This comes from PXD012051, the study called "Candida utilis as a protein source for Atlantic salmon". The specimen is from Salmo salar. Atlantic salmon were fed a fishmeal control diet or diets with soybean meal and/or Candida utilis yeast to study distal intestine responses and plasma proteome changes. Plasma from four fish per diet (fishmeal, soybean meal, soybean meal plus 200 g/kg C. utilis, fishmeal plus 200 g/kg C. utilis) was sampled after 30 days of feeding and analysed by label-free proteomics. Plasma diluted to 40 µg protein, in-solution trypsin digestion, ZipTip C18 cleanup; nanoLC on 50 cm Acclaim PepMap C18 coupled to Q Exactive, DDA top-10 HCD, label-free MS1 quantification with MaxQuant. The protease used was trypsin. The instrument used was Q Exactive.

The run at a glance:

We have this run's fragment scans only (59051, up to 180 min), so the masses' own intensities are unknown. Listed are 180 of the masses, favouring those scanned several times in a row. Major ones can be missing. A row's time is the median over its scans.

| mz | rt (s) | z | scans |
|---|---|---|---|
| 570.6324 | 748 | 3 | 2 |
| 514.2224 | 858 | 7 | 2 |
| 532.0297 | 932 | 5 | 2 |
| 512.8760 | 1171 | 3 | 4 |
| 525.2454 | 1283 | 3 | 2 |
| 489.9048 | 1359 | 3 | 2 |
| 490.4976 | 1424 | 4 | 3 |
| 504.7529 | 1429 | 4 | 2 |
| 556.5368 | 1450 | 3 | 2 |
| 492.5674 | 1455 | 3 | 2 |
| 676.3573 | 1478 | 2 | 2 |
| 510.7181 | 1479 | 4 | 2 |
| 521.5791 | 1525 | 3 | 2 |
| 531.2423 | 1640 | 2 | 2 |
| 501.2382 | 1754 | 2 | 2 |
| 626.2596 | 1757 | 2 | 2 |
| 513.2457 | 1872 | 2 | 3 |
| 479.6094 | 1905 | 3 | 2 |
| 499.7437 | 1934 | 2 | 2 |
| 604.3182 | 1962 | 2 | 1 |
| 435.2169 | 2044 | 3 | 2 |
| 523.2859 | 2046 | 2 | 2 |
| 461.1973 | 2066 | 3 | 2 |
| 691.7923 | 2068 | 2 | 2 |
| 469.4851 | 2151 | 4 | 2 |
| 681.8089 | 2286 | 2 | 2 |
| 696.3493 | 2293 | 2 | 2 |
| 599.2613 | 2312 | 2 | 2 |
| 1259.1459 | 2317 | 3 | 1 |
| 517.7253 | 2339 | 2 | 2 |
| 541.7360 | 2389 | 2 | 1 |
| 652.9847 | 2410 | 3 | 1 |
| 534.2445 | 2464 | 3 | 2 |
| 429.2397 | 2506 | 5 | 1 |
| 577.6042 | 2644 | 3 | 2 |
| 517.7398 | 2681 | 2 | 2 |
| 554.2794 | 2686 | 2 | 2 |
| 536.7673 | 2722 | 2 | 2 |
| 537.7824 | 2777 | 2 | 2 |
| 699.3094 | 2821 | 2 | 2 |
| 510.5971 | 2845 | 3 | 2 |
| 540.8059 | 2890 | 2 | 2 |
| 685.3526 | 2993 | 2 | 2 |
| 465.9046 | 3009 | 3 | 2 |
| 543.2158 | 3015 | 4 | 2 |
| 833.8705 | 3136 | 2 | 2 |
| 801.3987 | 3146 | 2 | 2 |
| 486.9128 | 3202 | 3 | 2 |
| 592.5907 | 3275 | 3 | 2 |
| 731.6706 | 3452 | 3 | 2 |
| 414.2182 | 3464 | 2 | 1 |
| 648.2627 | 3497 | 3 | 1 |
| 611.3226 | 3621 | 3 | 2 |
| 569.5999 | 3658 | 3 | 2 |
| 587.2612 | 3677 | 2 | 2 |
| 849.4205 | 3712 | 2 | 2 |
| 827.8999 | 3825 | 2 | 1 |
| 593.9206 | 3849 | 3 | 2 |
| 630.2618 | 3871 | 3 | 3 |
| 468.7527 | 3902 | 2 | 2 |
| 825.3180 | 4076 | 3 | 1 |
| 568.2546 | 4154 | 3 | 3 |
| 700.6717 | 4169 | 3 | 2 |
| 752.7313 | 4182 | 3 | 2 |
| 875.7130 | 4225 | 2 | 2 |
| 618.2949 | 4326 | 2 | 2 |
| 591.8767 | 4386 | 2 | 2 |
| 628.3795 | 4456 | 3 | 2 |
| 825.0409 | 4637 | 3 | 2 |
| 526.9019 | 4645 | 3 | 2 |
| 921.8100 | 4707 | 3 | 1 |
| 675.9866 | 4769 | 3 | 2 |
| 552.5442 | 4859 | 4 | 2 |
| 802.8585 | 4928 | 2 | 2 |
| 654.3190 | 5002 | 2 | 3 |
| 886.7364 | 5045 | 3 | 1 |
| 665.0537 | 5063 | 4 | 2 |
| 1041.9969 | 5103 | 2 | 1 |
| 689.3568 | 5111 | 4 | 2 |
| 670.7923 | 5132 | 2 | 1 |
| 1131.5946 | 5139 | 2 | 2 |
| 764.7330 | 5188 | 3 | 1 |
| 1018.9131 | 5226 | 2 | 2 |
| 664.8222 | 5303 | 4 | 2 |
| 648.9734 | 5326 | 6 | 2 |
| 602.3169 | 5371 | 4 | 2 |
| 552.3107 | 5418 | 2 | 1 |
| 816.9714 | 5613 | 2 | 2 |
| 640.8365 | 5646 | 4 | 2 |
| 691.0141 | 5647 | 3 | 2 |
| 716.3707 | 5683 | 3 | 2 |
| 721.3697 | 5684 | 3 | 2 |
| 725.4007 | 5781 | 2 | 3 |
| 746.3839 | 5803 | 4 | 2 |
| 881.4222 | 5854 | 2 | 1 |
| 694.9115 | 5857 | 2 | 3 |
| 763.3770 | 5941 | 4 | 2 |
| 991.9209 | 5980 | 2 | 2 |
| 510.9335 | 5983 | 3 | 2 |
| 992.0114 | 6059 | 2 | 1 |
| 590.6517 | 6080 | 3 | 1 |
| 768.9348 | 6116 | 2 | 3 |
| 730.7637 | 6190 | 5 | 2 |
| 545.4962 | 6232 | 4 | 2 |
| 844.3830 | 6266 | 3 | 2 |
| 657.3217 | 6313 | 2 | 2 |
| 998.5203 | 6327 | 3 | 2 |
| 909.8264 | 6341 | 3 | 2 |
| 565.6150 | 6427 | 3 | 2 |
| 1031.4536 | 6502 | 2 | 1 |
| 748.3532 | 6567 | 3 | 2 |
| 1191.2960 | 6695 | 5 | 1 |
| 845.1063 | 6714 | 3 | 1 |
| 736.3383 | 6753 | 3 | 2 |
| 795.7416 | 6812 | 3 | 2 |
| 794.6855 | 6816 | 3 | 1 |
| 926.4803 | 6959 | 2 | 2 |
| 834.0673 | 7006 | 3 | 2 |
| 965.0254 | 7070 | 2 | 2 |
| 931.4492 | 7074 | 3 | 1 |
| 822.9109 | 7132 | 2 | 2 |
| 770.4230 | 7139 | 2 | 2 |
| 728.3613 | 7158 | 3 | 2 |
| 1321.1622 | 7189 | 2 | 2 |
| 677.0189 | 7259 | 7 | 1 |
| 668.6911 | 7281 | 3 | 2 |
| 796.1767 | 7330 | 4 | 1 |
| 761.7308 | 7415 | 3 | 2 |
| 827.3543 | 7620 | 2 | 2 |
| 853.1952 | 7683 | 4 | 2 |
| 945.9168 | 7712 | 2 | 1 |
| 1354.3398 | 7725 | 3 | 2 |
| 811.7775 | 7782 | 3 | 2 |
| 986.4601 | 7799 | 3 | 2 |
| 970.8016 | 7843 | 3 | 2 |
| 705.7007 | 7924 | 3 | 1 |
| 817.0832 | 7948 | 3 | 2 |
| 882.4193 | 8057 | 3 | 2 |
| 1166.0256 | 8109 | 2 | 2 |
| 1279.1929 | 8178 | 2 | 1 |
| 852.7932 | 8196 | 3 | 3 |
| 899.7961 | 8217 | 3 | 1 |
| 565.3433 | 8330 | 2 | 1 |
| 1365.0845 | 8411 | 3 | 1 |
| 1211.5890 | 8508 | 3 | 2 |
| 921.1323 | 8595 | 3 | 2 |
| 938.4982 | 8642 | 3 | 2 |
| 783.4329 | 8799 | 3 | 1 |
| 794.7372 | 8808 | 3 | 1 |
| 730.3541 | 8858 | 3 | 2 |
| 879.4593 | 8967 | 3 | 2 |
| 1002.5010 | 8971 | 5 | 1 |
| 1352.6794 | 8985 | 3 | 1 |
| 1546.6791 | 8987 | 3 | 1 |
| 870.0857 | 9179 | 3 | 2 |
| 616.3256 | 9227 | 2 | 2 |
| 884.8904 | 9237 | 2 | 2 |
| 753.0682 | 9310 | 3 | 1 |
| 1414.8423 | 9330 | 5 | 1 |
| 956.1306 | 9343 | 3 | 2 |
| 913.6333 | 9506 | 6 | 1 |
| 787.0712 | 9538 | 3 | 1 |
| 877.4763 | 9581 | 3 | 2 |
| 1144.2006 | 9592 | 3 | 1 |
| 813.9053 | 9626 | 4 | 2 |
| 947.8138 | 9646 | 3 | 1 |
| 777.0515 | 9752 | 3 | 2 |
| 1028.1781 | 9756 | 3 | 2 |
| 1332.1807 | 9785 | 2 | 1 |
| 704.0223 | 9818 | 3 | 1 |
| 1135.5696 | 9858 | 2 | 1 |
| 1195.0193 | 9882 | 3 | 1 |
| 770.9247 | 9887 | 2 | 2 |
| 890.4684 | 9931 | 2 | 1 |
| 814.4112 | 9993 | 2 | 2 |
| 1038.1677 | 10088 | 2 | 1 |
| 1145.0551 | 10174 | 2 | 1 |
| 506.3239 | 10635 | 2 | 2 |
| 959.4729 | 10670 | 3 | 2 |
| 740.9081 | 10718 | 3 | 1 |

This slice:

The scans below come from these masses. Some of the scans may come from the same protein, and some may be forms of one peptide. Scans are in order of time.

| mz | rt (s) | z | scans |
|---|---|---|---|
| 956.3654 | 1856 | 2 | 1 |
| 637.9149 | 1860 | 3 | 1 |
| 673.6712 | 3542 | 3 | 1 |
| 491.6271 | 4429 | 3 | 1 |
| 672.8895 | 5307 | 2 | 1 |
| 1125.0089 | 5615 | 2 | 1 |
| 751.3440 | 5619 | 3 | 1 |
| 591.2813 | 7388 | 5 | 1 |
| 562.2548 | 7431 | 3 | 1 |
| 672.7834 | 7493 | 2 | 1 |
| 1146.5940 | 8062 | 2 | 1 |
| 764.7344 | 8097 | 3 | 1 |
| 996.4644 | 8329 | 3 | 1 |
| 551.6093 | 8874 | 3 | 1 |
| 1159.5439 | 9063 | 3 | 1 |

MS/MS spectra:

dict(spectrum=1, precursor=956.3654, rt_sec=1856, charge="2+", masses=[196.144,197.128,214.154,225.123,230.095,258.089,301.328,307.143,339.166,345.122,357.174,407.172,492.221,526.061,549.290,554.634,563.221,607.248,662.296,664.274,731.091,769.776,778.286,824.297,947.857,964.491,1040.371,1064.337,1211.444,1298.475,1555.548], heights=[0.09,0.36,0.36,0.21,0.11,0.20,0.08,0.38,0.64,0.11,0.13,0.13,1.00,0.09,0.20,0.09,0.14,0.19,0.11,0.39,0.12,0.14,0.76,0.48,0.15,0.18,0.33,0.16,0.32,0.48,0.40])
Fragment matches:
m/z 307.14: y2 +C(+57.02)K
m/z 492.22: y4 +GQ
m/z 607.25: y5 +N(+0.98)
m/z 664.27: y6 +G
m/z 824.30: y7 +C(+57.02)
m/z 1040.37: y9 +TD
m/z 1211.44: y11 +GN
m/z 1298.48: y12 +S
m/z 1555.55: y14 +PC(+57.02)
m/z 778.29: y14++
m/z 357.17: b3 +QLD
m/z 769.78: y14-NH3++
m/z 225.12: b2-NH3
m/z 339.17: b3-H2O
m/z 214.15: a2
m/z 947.86: parent-NH3++
m/z 230.10: internal PC(+57.02)-CO
m/z 258.09: internal PC(+57.02)
m/z 345.12: internal PC(+57.02)S
Best match: QLDPC(+57.02)SGNTDC(+57.02)GN(+0.98)GQC(+57.02)K
Assignment confidence: high
Other possibilities: none found
Source protein: EGF-like domain-containing protein (LOC106606371, A0A1S3S0Q1)

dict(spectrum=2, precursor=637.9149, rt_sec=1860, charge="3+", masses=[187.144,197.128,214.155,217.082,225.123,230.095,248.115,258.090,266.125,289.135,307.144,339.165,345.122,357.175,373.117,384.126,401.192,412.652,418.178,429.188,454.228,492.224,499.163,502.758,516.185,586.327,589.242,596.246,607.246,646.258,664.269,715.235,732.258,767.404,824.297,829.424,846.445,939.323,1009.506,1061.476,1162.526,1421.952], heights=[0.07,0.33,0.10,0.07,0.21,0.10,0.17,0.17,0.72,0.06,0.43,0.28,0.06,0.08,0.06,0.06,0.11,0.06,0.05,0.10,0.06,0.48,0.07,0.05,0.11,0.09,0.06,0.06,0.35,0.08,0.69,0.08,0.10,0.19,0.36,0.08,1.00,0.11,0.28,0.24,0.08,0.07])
The same neutral mass as scan 1, in a different charge state and at about the same time. Recurring here: scan 1's b3, y2, y4, y5, y6 and y7.
Fragment matches:
m/z 307.14: y2 +C(+57.02)K
m/z 492.22: y4 +GQ
m/z 607.25: y5 +N(+0.98)
m/z 664.27: y6 +G
m/z 824.30: y7 +C(+57.02)
m/z 412.65: y7++
m/z 939.32: y8 +D
m/z 357.18: b3 +QLD
m/z 454.23: b4 +P
m/z 418.18: y3-NH3
m/z 225.12: b2-NH3
m/z 339.17: b3-H2O
m/z 596.25: b5-H2O
m/z 214.16: a2
m/z 217.08: internal TD
m/z 230.10: internal PC(+57.02)-CO
m/z 258.09: internal PC(+57.02)
m/z 345.12: internal PC(+57.02)S
m/z 373.12: internal DPC(+57.02)
m/z 516.19: internal PC(+57.02)SGN
Best match: QLDPC(+57.02)SGNTDC(+57.02)GN(+0.98)GQC(+57.02)K
Assignment confidence: high
Other possibilities: none found
Source protein: EGF-like domain-containing protein (LOC106606371, A0A1S3S0Q1)

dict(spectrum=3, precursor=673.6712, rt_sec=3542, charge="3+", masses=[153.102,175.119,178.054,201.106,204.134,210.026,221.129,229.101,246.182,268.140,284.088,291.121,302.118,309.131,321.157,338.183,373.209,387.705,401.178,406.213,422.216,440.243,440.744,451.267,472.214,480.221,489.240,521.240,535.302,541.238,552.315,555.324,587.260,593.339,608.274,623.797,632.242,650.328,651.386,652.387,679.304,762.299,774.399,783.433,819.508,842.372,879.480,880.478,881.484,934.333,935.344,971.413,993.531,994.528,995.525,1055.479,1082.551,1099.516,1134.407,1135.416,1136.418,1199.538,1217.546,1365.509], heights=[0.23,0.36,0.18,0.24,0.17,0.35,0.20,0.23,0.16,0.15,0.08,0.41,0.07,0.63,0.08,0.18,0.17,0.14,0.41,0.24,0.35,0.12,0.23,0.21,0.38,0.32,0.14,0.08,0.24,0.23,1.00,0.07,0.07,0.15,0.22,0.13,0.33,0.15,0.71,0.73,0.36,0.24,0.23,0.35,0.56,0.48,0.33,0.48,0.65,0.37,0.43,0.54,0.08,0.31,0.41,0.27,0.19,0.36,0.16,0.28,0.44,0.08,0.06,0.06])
Fragment matches:
m/z 246.18: y2 +VK
m/z 406.21: y3 +C(+57.02)
m/z 521.24: y4 +D
m/z 608.27: y5 +S
m/z 679.30: y6 +A
m/z 842.37: y7 +Y
m/z 971.41: y8 +E
m/z 1099.52: y9 +K
m/z 309.13: b3 +GNH
m/z 422.22: b4 +L
m/z 535.30: b5 +I
m/z 291.12: b3-H2O
Best match: GNHLIGNTIKEYASDC(+57.02)VK
Assignment confidence: high
Other possibilities: none found
Source protein: EGF-like domain-containing protein (LOC106606371, A0A1S3S0Q1)

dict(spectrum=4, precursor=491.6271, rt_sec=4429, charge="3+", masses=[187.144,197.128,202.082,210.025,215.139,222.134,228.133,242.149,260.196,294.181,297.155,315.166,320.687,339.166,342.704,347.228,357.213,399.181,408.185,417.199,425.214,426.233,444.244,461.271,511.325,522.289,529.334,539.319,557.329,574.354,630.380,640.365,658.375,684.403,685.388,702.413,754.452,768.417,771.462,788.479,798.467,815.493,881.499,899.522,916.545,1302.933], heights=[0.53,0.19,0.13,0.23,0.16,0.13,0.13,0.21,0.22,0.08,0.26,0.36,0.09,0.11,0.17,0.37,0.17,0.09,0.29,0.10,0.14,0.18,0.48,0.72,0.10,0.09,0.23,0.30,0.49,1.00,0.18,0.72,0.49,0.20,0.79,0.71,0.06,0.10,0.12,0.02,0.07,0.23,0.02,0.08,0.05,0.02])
Fragment matches:
m/z 260.20: y2 +LK
m/z 347.23: y3 +S
m/z 461.27: y4 +N
m/z 574.35: y5 +I
m/z 702.41: y6 +Q
m/z 815.49: y7 +L
m/z 916.55: y8 +T
m/z 357.21: b3 +KLD
m/z 444.24: b4 +S
m/z 557.33: b5 +I
m/z 658.38: b6 +T
m/z 771.46: b7 +L
m/z 899.52: b8 +Q
m/z 222.13: y4-H2O++
m/z 684.40: y6-H2O
m/z 685.39: y6-NH3
m/z 342.70: y6-H2O++
m/z 798.47: y7-NH3
m/z 426.23: b4-H2O
m/z 539.32: b5-H2O
m/z 640.37: b6-H2O
m/z 320.69: b6-H2O++
m/z 529.33: a5
m/z 630.38: a6
m/z 187.14: internal IT-CO
m/z 197.13: internal IT-H2O
m/z 202.08: internal NS
m/z 215.14: internal IT
m/z 228.13: internal IN
m/z 242.15: internal LQ
m/z 297.16: internal INS-H2O
m/z 315.17: internal INS
m/z 417.20: internal DSIT
Best match: KLDSITLQINSLK
Assignment confidence: high
Other possibilities: none found
Source protein: EGF-like domain-containing protein (LOC106606371, A0A1S3S0Q1)

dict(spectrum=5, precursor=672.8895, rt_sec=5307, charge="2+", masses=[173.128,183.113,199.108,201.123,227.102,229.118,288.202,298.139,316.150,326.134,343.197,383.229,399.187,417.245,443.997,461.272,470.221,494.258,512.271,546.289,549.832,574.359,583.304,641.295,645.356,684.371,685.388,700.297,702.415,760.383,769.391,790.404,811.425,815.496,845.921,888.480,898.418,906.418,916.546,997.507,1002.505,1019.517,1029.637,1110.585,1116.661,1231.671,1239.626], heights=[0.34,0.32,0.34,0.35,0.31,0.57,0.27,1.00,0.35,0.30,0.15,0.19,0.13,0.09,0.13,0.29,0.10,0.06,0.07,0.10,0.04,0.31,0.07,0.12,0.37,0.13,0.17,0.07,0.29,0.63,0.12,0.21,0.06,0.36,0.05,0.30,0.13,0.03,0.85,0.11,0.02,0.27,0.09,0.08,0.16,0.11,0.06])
Against scan 4, the neutral mass is about 128.10 Da lighter. Recurring here: scan 4's y4, y5, y6, y7 and y8. Shifted by that mass: scan 4's b3 to 229.12 (b2 here), b4 to 316.15 (b3 here).
Fragment matches:
m/z 461.27: y4
m/z 574.36: y5 +I
m/z 702.42: y6 +Q
m/z 815.50: y7 +L
m/z 916.55: y8 +T
m/z 1029.64: y9 +I
m/z 1116.66: y10 +S
m/z 229.12: b2 +LD
m/z 316.15: b3 +S
m/z 685.39: y6-NH3
m/z 343.20: y6-NH3++
m/z 549.83: y10-H2O++
m/z 298.14: b3-H2O
m/z 512.27: b5-H2O
m/z 201.12: a2
Best match: LDSITLQINSLK
Assignment confidence: high
Other possibilities: none found
Source protein: EGF-like domain-containing protein (LOC106606371, A0A1S3S0Q1)

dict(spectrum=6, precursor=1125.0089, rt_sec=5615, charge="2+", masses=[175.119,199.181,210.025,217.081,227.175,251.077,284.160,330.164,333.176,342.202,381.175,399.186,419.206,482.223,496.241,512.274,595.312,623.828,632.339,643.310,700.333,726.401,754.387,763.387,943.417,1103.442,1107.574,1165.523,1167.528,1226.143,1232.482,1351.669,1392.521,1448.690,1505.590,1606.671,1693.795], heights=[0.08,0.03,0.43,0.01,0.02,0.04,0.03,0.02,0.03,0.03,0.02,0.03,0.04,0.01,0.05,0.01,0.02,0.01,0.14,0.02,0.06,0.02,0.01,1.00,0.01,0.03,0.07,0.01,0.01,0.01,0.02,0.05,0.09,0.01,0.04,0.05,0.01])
Fragment matches:
m/z 333.18: y3 +GEK
m/z 496.24: y4 +Y
m/z 643.31: y5 +F
m/z 700.33: y6 +G
m/z 943.42: y8 +NE
m/z 1103.44: y9 +C(+57.02)
m/z 1232.48: y10 +E
m/z 1392.52: y11 +C(+57.02)
m/z 1505.59: y12 +I
m/z 1606.67: y13 +T
m/z 227.18: b2 +IL
m/z 342.20: b3 +D
m/z 512.27: b5-H2O
m/z 726.40: b7-H2O
m/z 199.18: a2
Best match: ILDTSLTIC(+57.02)EC(+57.02)NEGFYGEK
Assignment confidence: high
Other possibilities: none found
Source protein: EGF-like domain-containing protein (LOC106606371, A0A1S3S0Q1)

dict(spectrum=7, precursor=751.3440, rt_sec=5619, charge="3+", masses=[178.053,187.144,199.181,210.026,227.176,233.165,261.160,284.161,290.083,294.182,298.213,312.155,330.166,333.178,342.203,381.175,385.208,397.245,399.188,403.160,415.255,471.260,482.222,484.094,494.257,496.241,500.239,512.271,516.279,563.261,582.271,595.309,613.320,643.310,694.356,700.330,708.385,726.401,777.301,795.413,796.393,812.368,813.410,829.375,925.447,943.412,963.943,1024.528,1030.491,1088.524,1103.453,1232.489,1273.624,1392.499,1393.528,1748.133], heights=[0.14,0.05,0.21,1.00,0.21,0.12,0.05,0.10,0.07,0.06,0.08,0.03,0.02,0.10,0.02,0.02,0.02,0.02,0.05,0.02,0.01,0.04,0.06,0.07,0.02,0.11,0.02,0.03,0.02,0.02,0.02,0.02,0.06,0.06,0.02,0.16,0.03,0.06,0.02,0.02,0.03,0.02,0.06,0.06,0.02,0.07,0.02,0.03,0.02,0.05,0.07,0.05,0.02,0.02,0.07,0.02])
Fragment matches:
m/z 333.18: y3 +GEK
m/z 496.24: y4 +Y
m/z 643.31: y5 +F
m/z 700.33: y6 +G
m/z 829.38: y7 +E
m/z 943.41: y8 +N
m/z 1103.45: y9 +C(+57.02)
m/z 1232.49: y10 +E
m/z 227.18: b2 +IL
m/z 342.20: b3 +D
m/z 512.27: b5-H2O
m/z 726.40: b7-H2O
m/z 199.18: a2
m/z 312.16: internal LDT-H2O
m/z 330.17: internal LDT
m/z 415.26: internal SLTI
Best match: ILDTSLTIC(+57.02)EC(+57.02)NEGFYGEK as its M+3 isotope
Assignment confidence: high
Other possibilities: none found
Source protein: EGF-like domain-containing protein (LOC106606371, A0A1S3S0Q1)

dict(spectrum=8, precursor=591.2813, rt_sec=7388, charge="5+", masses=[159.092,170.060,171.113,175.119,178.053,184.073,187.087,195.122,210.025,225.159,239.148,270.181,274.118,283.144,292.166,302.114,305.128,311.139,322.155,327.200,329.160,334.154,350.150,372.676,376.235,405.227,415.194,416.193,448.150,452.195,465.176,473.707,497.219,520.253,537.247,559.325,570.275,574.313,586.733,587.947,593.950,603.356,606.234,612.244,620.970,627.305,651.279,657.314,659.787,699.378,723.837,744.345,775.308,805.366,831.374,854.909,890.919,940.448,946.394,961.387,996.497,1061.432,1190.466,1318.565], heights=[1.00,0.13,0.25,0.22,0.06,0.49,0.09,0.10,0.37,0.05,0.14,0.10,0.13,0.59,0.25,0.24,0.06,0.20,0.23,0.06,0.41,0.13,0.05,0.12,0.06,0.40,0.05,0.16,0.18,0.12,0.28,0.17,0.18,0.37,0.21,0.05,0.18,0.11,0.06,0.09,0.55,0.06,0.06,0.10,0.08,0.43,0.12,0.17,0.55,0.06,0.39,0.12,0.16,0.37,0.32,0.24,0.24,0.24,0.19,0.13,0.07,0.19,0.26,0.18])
Fragment matches:
m/z 175.12: y1 +R
m/z 405.23: y3 +MV
m/z 520.25: y4 +D
m/z 657.31: y5 +H
m/z 329.16: y5++
m/z 744.35: y6 +S
m/z 372.68: y6++
m/z 831.37: y7 +S
m/z 416.19: y7++
m/z 946.39: y8 +D
m/z 473.71: y8++
m/z 1061.43: y9 +D
m/z 1190.47: y10 +E
m/z 1318.57: y11 +K
m/z 659.79: y11++
m/z 723.84: y12++ +K
m/z 805.37: y13++ +Y
m/z 537.25: y13+++
m/z 854.91: y14++ +V
m/z 570.28: y14+++
m/z 593.95: y15+++ +A
m/z 996.50: y17++ +IV
m/z 311.14: b2 +YF
m/z 497.22: b3 +W
m/z 775.31: b5 +YD
m/z 961.39: b6 +W
m/z 586.73: y10-H2O++
m/z 651.28: y11-NH3++
m/z 283.14: a2
m/z 171.11: internal VA
m/z 270.18: internal VAV
m/z 274.12: internal DW-CO
m/z 292.17: internal YK
m/z 302.11: internal DW
m/z 322.16: internal WY-CO
m/z 334.15: internal FW
m/z 350.15: internal WY
m/z 415.19: internal DWI
m/z 465.18: internal WYD
m/z 612.24: internal FWYD
m/z 159.09: immonium W
Best match: YFWYDWIVAVYKKEDDSSHDMVR
Assignment confidence: high
Other possibilities: none found
Source protein: EGF-like domain-containing protein (LOC106606371, A0A1S3S0Q1)

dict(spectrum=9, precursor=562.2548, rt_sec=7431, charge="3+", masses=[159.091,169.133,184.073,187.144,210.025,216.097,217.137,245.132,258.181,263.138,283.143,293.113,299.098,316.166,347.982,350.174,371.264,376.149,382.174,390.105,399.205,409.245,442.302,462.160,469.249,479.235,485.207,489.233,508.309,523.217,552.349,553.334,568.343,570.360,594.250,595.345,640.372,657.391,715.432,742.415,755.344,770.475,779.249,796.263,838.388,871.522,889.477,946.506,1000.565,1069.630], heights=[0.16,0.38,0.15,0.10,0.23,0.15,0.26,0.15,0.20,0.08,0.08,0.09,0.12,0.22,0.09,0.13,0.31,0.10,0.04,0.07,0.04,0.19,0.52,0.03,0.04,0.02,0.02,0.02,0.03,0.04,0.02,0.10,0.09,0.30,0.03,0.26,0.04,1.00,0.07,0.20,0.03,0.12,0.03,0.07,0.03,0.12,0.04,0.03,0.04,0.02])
Fragment matches:
m/z 409.25: y3 +YVK
m/z 508.31: y4 +V
m/z 595.35: y5 +S
m/z 742.42: y6 +F
m/z 889.48: y7 +F
m/z 946.51: y8 +G
m/z 390.11: b3 +NDC(+57.02)
m/z 796.26: b6 +YWG
m/z 779.25: b6-NH3
m/z 159.09: immonium W
Best match: NDC(+57.02)YWGFFSVYVK
Assignment confidence: high
Other possibilities: none found
Source protein: EGF-like domain-containing protein (LOC106606371, A0A1S3S0Q1)

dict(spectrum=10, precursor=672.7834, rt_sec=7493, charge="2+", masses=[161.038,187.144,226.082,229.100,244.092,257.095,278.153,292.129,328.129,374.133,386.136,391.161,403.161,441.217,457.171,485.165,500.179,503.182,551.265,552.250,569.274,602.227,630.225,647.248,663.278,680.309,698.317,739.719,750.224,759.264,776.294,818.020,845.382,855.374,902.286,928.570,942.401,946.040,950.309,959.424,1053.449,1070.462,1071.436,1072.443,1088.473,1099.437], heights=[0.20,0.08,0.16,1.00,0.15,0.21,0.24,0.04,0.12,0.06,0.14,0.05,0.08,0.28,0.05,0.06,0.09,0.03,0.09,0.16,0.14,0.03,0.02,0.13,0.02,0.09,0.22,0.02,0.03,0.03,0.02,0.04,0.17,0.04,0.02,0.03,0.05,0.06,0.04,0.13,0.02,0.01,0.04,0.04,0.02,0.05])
Fragment matches:
m/z 278.15: y2 +MK
m/z 441.22: y3 +Y
m/z 569.27: y4 +Q
m/z 698.32: y5 +E
m/z 845.38: y6 +F
m/z 959.42: y7 +N
m/z 1088.47: y8 +E
m/z 257.10: b2 +C(+39.99)I
m/z 386.14: b3 +E
m/z 500.18: b4 +N
m/z 647.25: b5 +F
m/z 776.29: b6 +E
m/z 551.27: y4-H2O
m/z 552.25: y4-NH3
m/z 680.31: y5-H2O
m/z 942.40: y7-NH3
m/z 1070.46: y8-H2O
m/z 1071.44: y8-NH3
m/z 630.23: b5-NH3
m/z 759.26: b6-NH3
m/z 229.10: a2
m/z 226.08: internal EN-H2O
m/z 244.09: internal EN
m/z 292.13: internal QY
m/z 391.16: internal ENF
m/z 1072.44: y8-NH3 iso1
Best match: C(+39.99)IENFEQYMK
Assignment confidence: medium
Other possibilities: none found
Source protein: EGF-like domain-containing protein (LOC106606371, A0A1S3S0Q1), if the peptide is right

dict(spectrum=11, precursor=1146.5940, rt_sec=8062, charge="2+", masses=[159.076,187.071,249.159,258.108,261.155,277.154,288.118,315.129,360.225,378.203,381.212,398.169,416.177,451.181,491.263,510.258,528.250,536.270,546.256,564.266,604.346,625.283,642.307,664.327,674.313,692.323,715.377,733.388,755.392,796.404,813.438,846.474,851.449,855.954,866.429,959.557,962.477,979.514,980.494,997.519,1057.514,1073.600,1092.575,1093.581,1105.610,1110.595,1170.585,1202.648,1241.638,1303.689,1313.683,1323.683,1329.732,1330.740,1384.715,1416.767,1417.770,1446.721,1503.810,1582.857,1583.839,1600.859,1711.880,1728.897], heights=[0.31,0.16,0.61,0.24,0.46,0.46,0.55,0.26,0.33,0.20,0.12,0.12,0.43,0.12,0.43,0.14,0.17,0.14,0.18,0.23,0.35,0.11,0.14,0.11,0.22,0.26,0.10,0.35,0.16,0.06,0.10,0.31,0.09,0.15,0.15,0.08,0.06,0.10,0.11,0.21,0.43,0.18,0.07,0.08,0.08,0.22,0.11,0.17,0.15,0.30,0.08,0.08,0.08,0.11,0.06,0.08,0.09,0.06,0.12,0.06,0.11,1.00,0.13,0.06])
Fragment matches:
m/z 261.16: y2 +NK
m/z 360.23: y3 +V
m/z 491.26: y4 +M
m/z 604.35: y5 +L
m/z 733.39: y6 +E
m/z 846.47: y7 +L
m/z 959.56: y8 +L
m/z 1073.60: y9 +N
m/z 1202.65: y10 +E
m/z 1303.69: y11 +T
m/z 1416.77: y12 +L
m/z 1503.81: y13 +S
m/z 1600.86: y14 +P
m/z 277.15: b2 +YL
m/z 378.20: b3 +T
m/z 564.27: b5 +GE
m/z 692.32: b6 +Q
m/z 715.38: y6-H2O
m/z 1582.86: y14-H2O
m/z 1583.84: y14-NH3
m/z 1711.88: y15-NH3
m/z 855.95: y15-H2O++
m/z 546.26: b5-H2O
m/z 674.31: b6-H2O
m/z 249.16: a2
m/z 536.27: a5
m/z 664.33: a6
m/z 159.08: internal TG
m/z 187.07: internal GE
m/z 258.11: internal EQ
m/z 288.12: internal TGE
m/z 315.13: internal GEQ
m/z 416.18: internal TGEQ
m/z 642.31: internal PSLTEN
m/z 1417.77: y12 iso1
Best match: YLTGEQPSLTENLLELMVNK
Assignment confidence: high
Other possibilities: none found
Source protein: EGF-like domain-containing protein (LOC106606371, A0A1S3S0Q1)

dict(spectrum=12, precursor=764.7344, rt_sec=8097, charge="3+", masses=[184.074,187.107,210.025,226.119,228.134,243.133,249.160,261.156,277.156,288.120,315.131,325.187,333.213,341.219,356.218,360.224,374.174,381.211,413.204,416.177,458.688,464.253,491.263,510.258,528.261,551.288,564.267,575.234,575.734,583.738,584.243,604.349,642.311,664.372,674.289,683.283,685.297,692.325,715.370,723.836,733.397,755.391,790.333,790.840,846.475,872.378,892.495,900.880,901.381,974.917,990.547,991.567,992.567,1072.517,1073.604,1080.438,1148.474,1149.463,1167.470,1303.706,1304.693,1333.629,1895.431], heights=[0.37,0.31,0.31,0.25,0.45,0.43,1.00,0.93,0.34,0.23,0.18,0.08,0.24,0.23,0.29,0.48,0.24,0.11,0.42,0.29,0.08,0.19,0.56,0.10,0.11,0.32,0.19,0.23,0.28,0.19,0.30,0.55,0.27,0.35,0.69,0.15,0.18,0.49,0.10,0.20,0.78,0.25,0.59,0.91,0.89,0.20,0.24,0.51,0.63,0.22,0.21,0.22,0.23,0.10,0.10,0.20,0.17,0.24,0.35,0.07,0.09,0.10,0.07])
The same neutral mass as scan 11, in a different charge state. Shared peaks include that scan's y2, y3, y4, y5, y6, y7, y9 and y11.
Fragment matches:
m/z 261.16: y2 +NK
m/z 360.22: y3 +V
m/z 491.26: y4 +M
m/z 604.35: y5 +L
m/z 733.40: y6 +E
m/z 846.48: y7 +L
m/z 1073.60: y9 +NL
m/z 1303.71: y11 +TE
m/z 277.16: b2 +YL
m/z 564.27: b5 +TGE
m/z 692.33: b6 +Q
m/z 1333.63: b12
m/z 249.16: a2
m/z 288.12: internal TGE
m/z 315.13: internal GEQ
m/z 341.22: internal NLL
m/z 356.22: internal LLE
m/z 374.17: internal ELM
m/z 416.18: internal TGEQ
m/z 642.31: internal PSLTEN
Best match: YLTGEQPSLTENLLELMVNK
Assignment confidence: high
Other possibilities: none found
Source protein: EGF-like domain-containing protein (LOC106606371, A0A1S3S0Q1)

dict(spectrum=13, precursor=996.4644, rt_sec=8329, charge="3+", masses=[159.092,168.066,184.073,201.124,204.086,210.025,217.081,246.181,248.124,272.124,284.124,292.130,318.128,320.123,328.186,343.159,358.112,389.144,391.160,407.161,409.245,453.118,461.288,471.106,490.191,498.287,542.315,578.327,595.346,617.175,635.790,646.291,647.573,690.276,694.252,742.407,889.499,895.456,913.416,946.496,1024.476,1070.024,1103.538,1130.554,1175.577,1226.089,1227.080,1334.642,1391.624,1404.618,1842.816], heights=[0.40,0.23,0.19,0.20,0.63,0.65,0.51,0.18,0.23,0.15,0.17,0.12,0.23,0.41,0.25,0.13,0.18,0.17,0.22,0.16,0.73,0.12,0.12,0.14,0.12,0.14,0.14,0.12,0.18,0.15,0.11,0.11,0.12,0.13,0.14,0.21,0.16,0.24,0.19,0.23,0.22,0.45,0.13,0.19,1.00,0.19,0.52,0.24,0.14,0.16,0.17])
Fragment matches:
m/z 246.18: y2 +VK
m/z 409.25: y3 +Y
m/z 595.35: y5 +SV
m/z 742.41: y6 +F
m/z 889.50: y7 +F
m/z 946.50: y8 +G
m/z 1175.58: y19++
m/z 1226.09: y20++ +T
m/z 320.12: b3 +DGF
m/z 407.16: b4 +S
m/z 578.33: y5-NH3
m/z 389.14: b4-H2O
m/z 292.13: a3
m/z 284.12: internal PDA
m/z 318.13: internal SET
m/z 159.09: immonium W
Best match: DGFSETPDALIRNDC(+57.02)YWGFFSVYVK as its M+1 isotope
Assignment confidence: fairly high
Other possibilities: none found
Source protein: EGF-like domain-containing protein (LOC106606371, A0A1S3S0Q1)

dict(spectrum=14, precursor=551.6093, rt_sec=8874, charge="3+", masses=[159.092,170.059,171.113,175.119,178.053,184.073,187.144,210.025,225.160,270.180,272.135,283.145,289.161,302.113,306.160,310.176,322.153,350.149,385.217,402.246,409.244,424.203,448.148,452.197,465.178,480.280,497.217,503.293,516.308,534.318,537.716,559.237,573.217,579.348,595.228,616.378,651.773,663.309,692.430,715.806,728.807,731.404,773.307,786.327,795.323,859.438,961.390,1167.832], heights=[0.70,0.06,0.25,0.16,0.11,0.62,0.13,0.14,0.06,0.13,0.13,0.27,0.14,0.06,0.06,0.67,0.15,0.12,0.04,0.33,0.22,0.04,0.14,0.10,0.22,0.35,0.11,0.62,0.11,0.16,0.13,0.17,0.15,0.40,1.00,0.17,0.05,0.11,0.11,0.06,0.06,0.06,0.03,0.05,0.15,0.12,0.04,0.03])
Fragment matches:
m/z 310.18: y2 +YK
m/z 409.24: y3 +V
m/z 480.28: y4 +A
m/z 579.35: y5 +V
m/z 692.43: y6 +I
m/z 497.22: b3 +YFW
m/z 961.39: b6 +YDW
m/z 283.15: a2
m/z 270.18: internal VAV
m/z 465.18: internal WYD
m/z 159.09: immonium W
Best match: YFWYDWIVAVYK
Assignment confidence: high
Other possibilities: none found
Source protein: EGF-like domain-containing protein (LOC106606371, A0A1S3S0Q1)

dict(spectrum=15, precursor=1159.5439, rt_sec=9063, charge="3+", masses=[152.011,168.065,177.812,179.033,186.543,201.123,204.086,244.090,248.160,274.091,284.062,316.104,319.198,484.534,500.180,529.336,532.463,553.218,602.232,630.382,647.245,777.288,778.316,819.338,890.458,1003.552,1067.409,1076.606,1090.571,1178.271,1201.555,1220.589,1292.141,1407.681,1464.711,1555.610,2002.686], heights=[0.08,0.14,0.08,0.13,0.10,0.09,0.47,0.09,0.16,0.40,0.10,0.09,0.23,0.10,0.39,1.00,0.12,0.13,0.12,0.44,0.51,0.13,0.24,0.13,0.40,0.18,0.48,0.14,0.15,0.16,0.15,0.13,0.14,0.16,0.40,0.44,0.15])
Fragment matches:
m/z 248.16: y2 +TK
m/z 319.20: y3 +A
m/z 529.34: y5 +PL
m/z 630.38: y6 +T
m/z 890.46: y8 +EM
m/z 1003.55: y9 +L
m/z 1090.57: y10 +S
m/z 1407.68: y13 +TSE
m/z 1464.71: y14 +G
m/z 500.18: b4-NH3
m/z 647.25: b5-NH3
m/z 1067.41: b8-NH3
m/z 1555.61: b12-NH3
m/z 778.32: b12-NH3++
m/z 201.12: internal SL
m/z 244.09: internal EN
Best match: C(+57.02)IENFEQYMKNDVEVIGTSESLEMTPLATK
Assignment confidence: fairly high
Other possibilities: none found
Source protein: EGF-like domain-containing protein (LOC106606371, A0A1S3S0Q1)

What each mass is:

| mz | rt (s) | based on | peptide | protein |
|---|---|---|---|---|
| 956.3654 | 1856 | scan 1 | QLDPC(+57.02)SGNTDC(+57.02)GN(+0.98)GQC(+57.02)K | EGF-like domain-containing protein (A0A1S3S0Q1) |
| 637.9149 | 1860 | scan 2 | QLDPC(+57.02)SGNTDC(+57.02)GN(+0.98)GQC(+57.02)K | EGF-like domain-containing protein (A0A1S3S0Q1) |
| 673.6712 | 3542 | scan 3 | GNHLIGNTIKEYASDC(+57.02)VK | EGF-like domain-containing protein (A0A1S3S0Q1) |
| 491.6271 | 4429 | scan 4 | KLDSITLQINSLK | EGF-like domain-containing protein (A0A1S3S0Q1) |
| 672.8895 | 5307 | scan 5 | LDSITLQINSLK | EGF-like domain-containing protein (A0A1S3S0Q1) |
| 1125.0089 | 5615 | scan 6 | ILDTSLTIC(+57.02)EC(+57.02)NEGFYGEK | EGF-like domain-containing protein (A0A1S3S0Q1) |
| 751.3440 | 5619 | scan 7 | ILDTSLTIC(+57.02)EC(+57.02)NEGFYGEK as its M+3 isotope | EGF-like domain-containing protein (A0A1S3S0Q1) |
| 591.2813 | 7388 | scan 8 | YFWYDWIVAVYKKEDDSSHDMVR | EGF-like domain-containing protein (A0A1S3S0Q1) |
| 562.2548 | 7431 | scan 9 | NDC(+57.02)YWGFFSVYVK | EGF-like domain-containing protein (A0A1S3S0Q1) |
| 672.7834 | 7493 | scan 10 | C(+39.99)IENFEQYMK (uncertain) | EGF-like domain-containing protein (A0A1S3S0Q1), if the peptide is right |
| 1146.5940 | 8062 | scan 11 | YLTGEQPSLTENLLELMVNK | EGF-like domain-containing protein (A0A1S3S0Q1) |
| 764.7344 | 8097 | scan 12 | YLTGEQPSLTENLLELMVNK | EGF-like domain-containing protein (A0A1S3S0Q1) |
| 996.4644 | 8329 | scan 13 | DGFSETPDALIRNDC(+57.02)YWGFFSVYVK as its M+1 isotope | EGF-like domain-containing protein (A0A1S3S0Q1) |
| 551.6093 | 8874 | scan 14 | YFWYDWIVAVYK | EGF-like domain-containing protein (A0A1S3S0Q1) |
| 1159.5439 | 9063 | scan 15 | C(+57.02)IENFEQYMKNDVEVIGTSESLEMTPLATK | EGF-like domain-containing protein (A0A1S3S0Q1) |

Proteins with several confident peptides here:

- Scans 1, 2, 3, 4, 5, 6, 7, 8, 9, 11, 12, 13, 14 and 15: 11 peptides of EGF-like domain-containing protein (LOC106606371, A0A1S3S0Q1). These scans cover residues 112-124, 192-211, 273-302, 311-333, 352-369, 414-438, 445-461 and 463-481 of its 512 residues. Scan 10 may belong here too.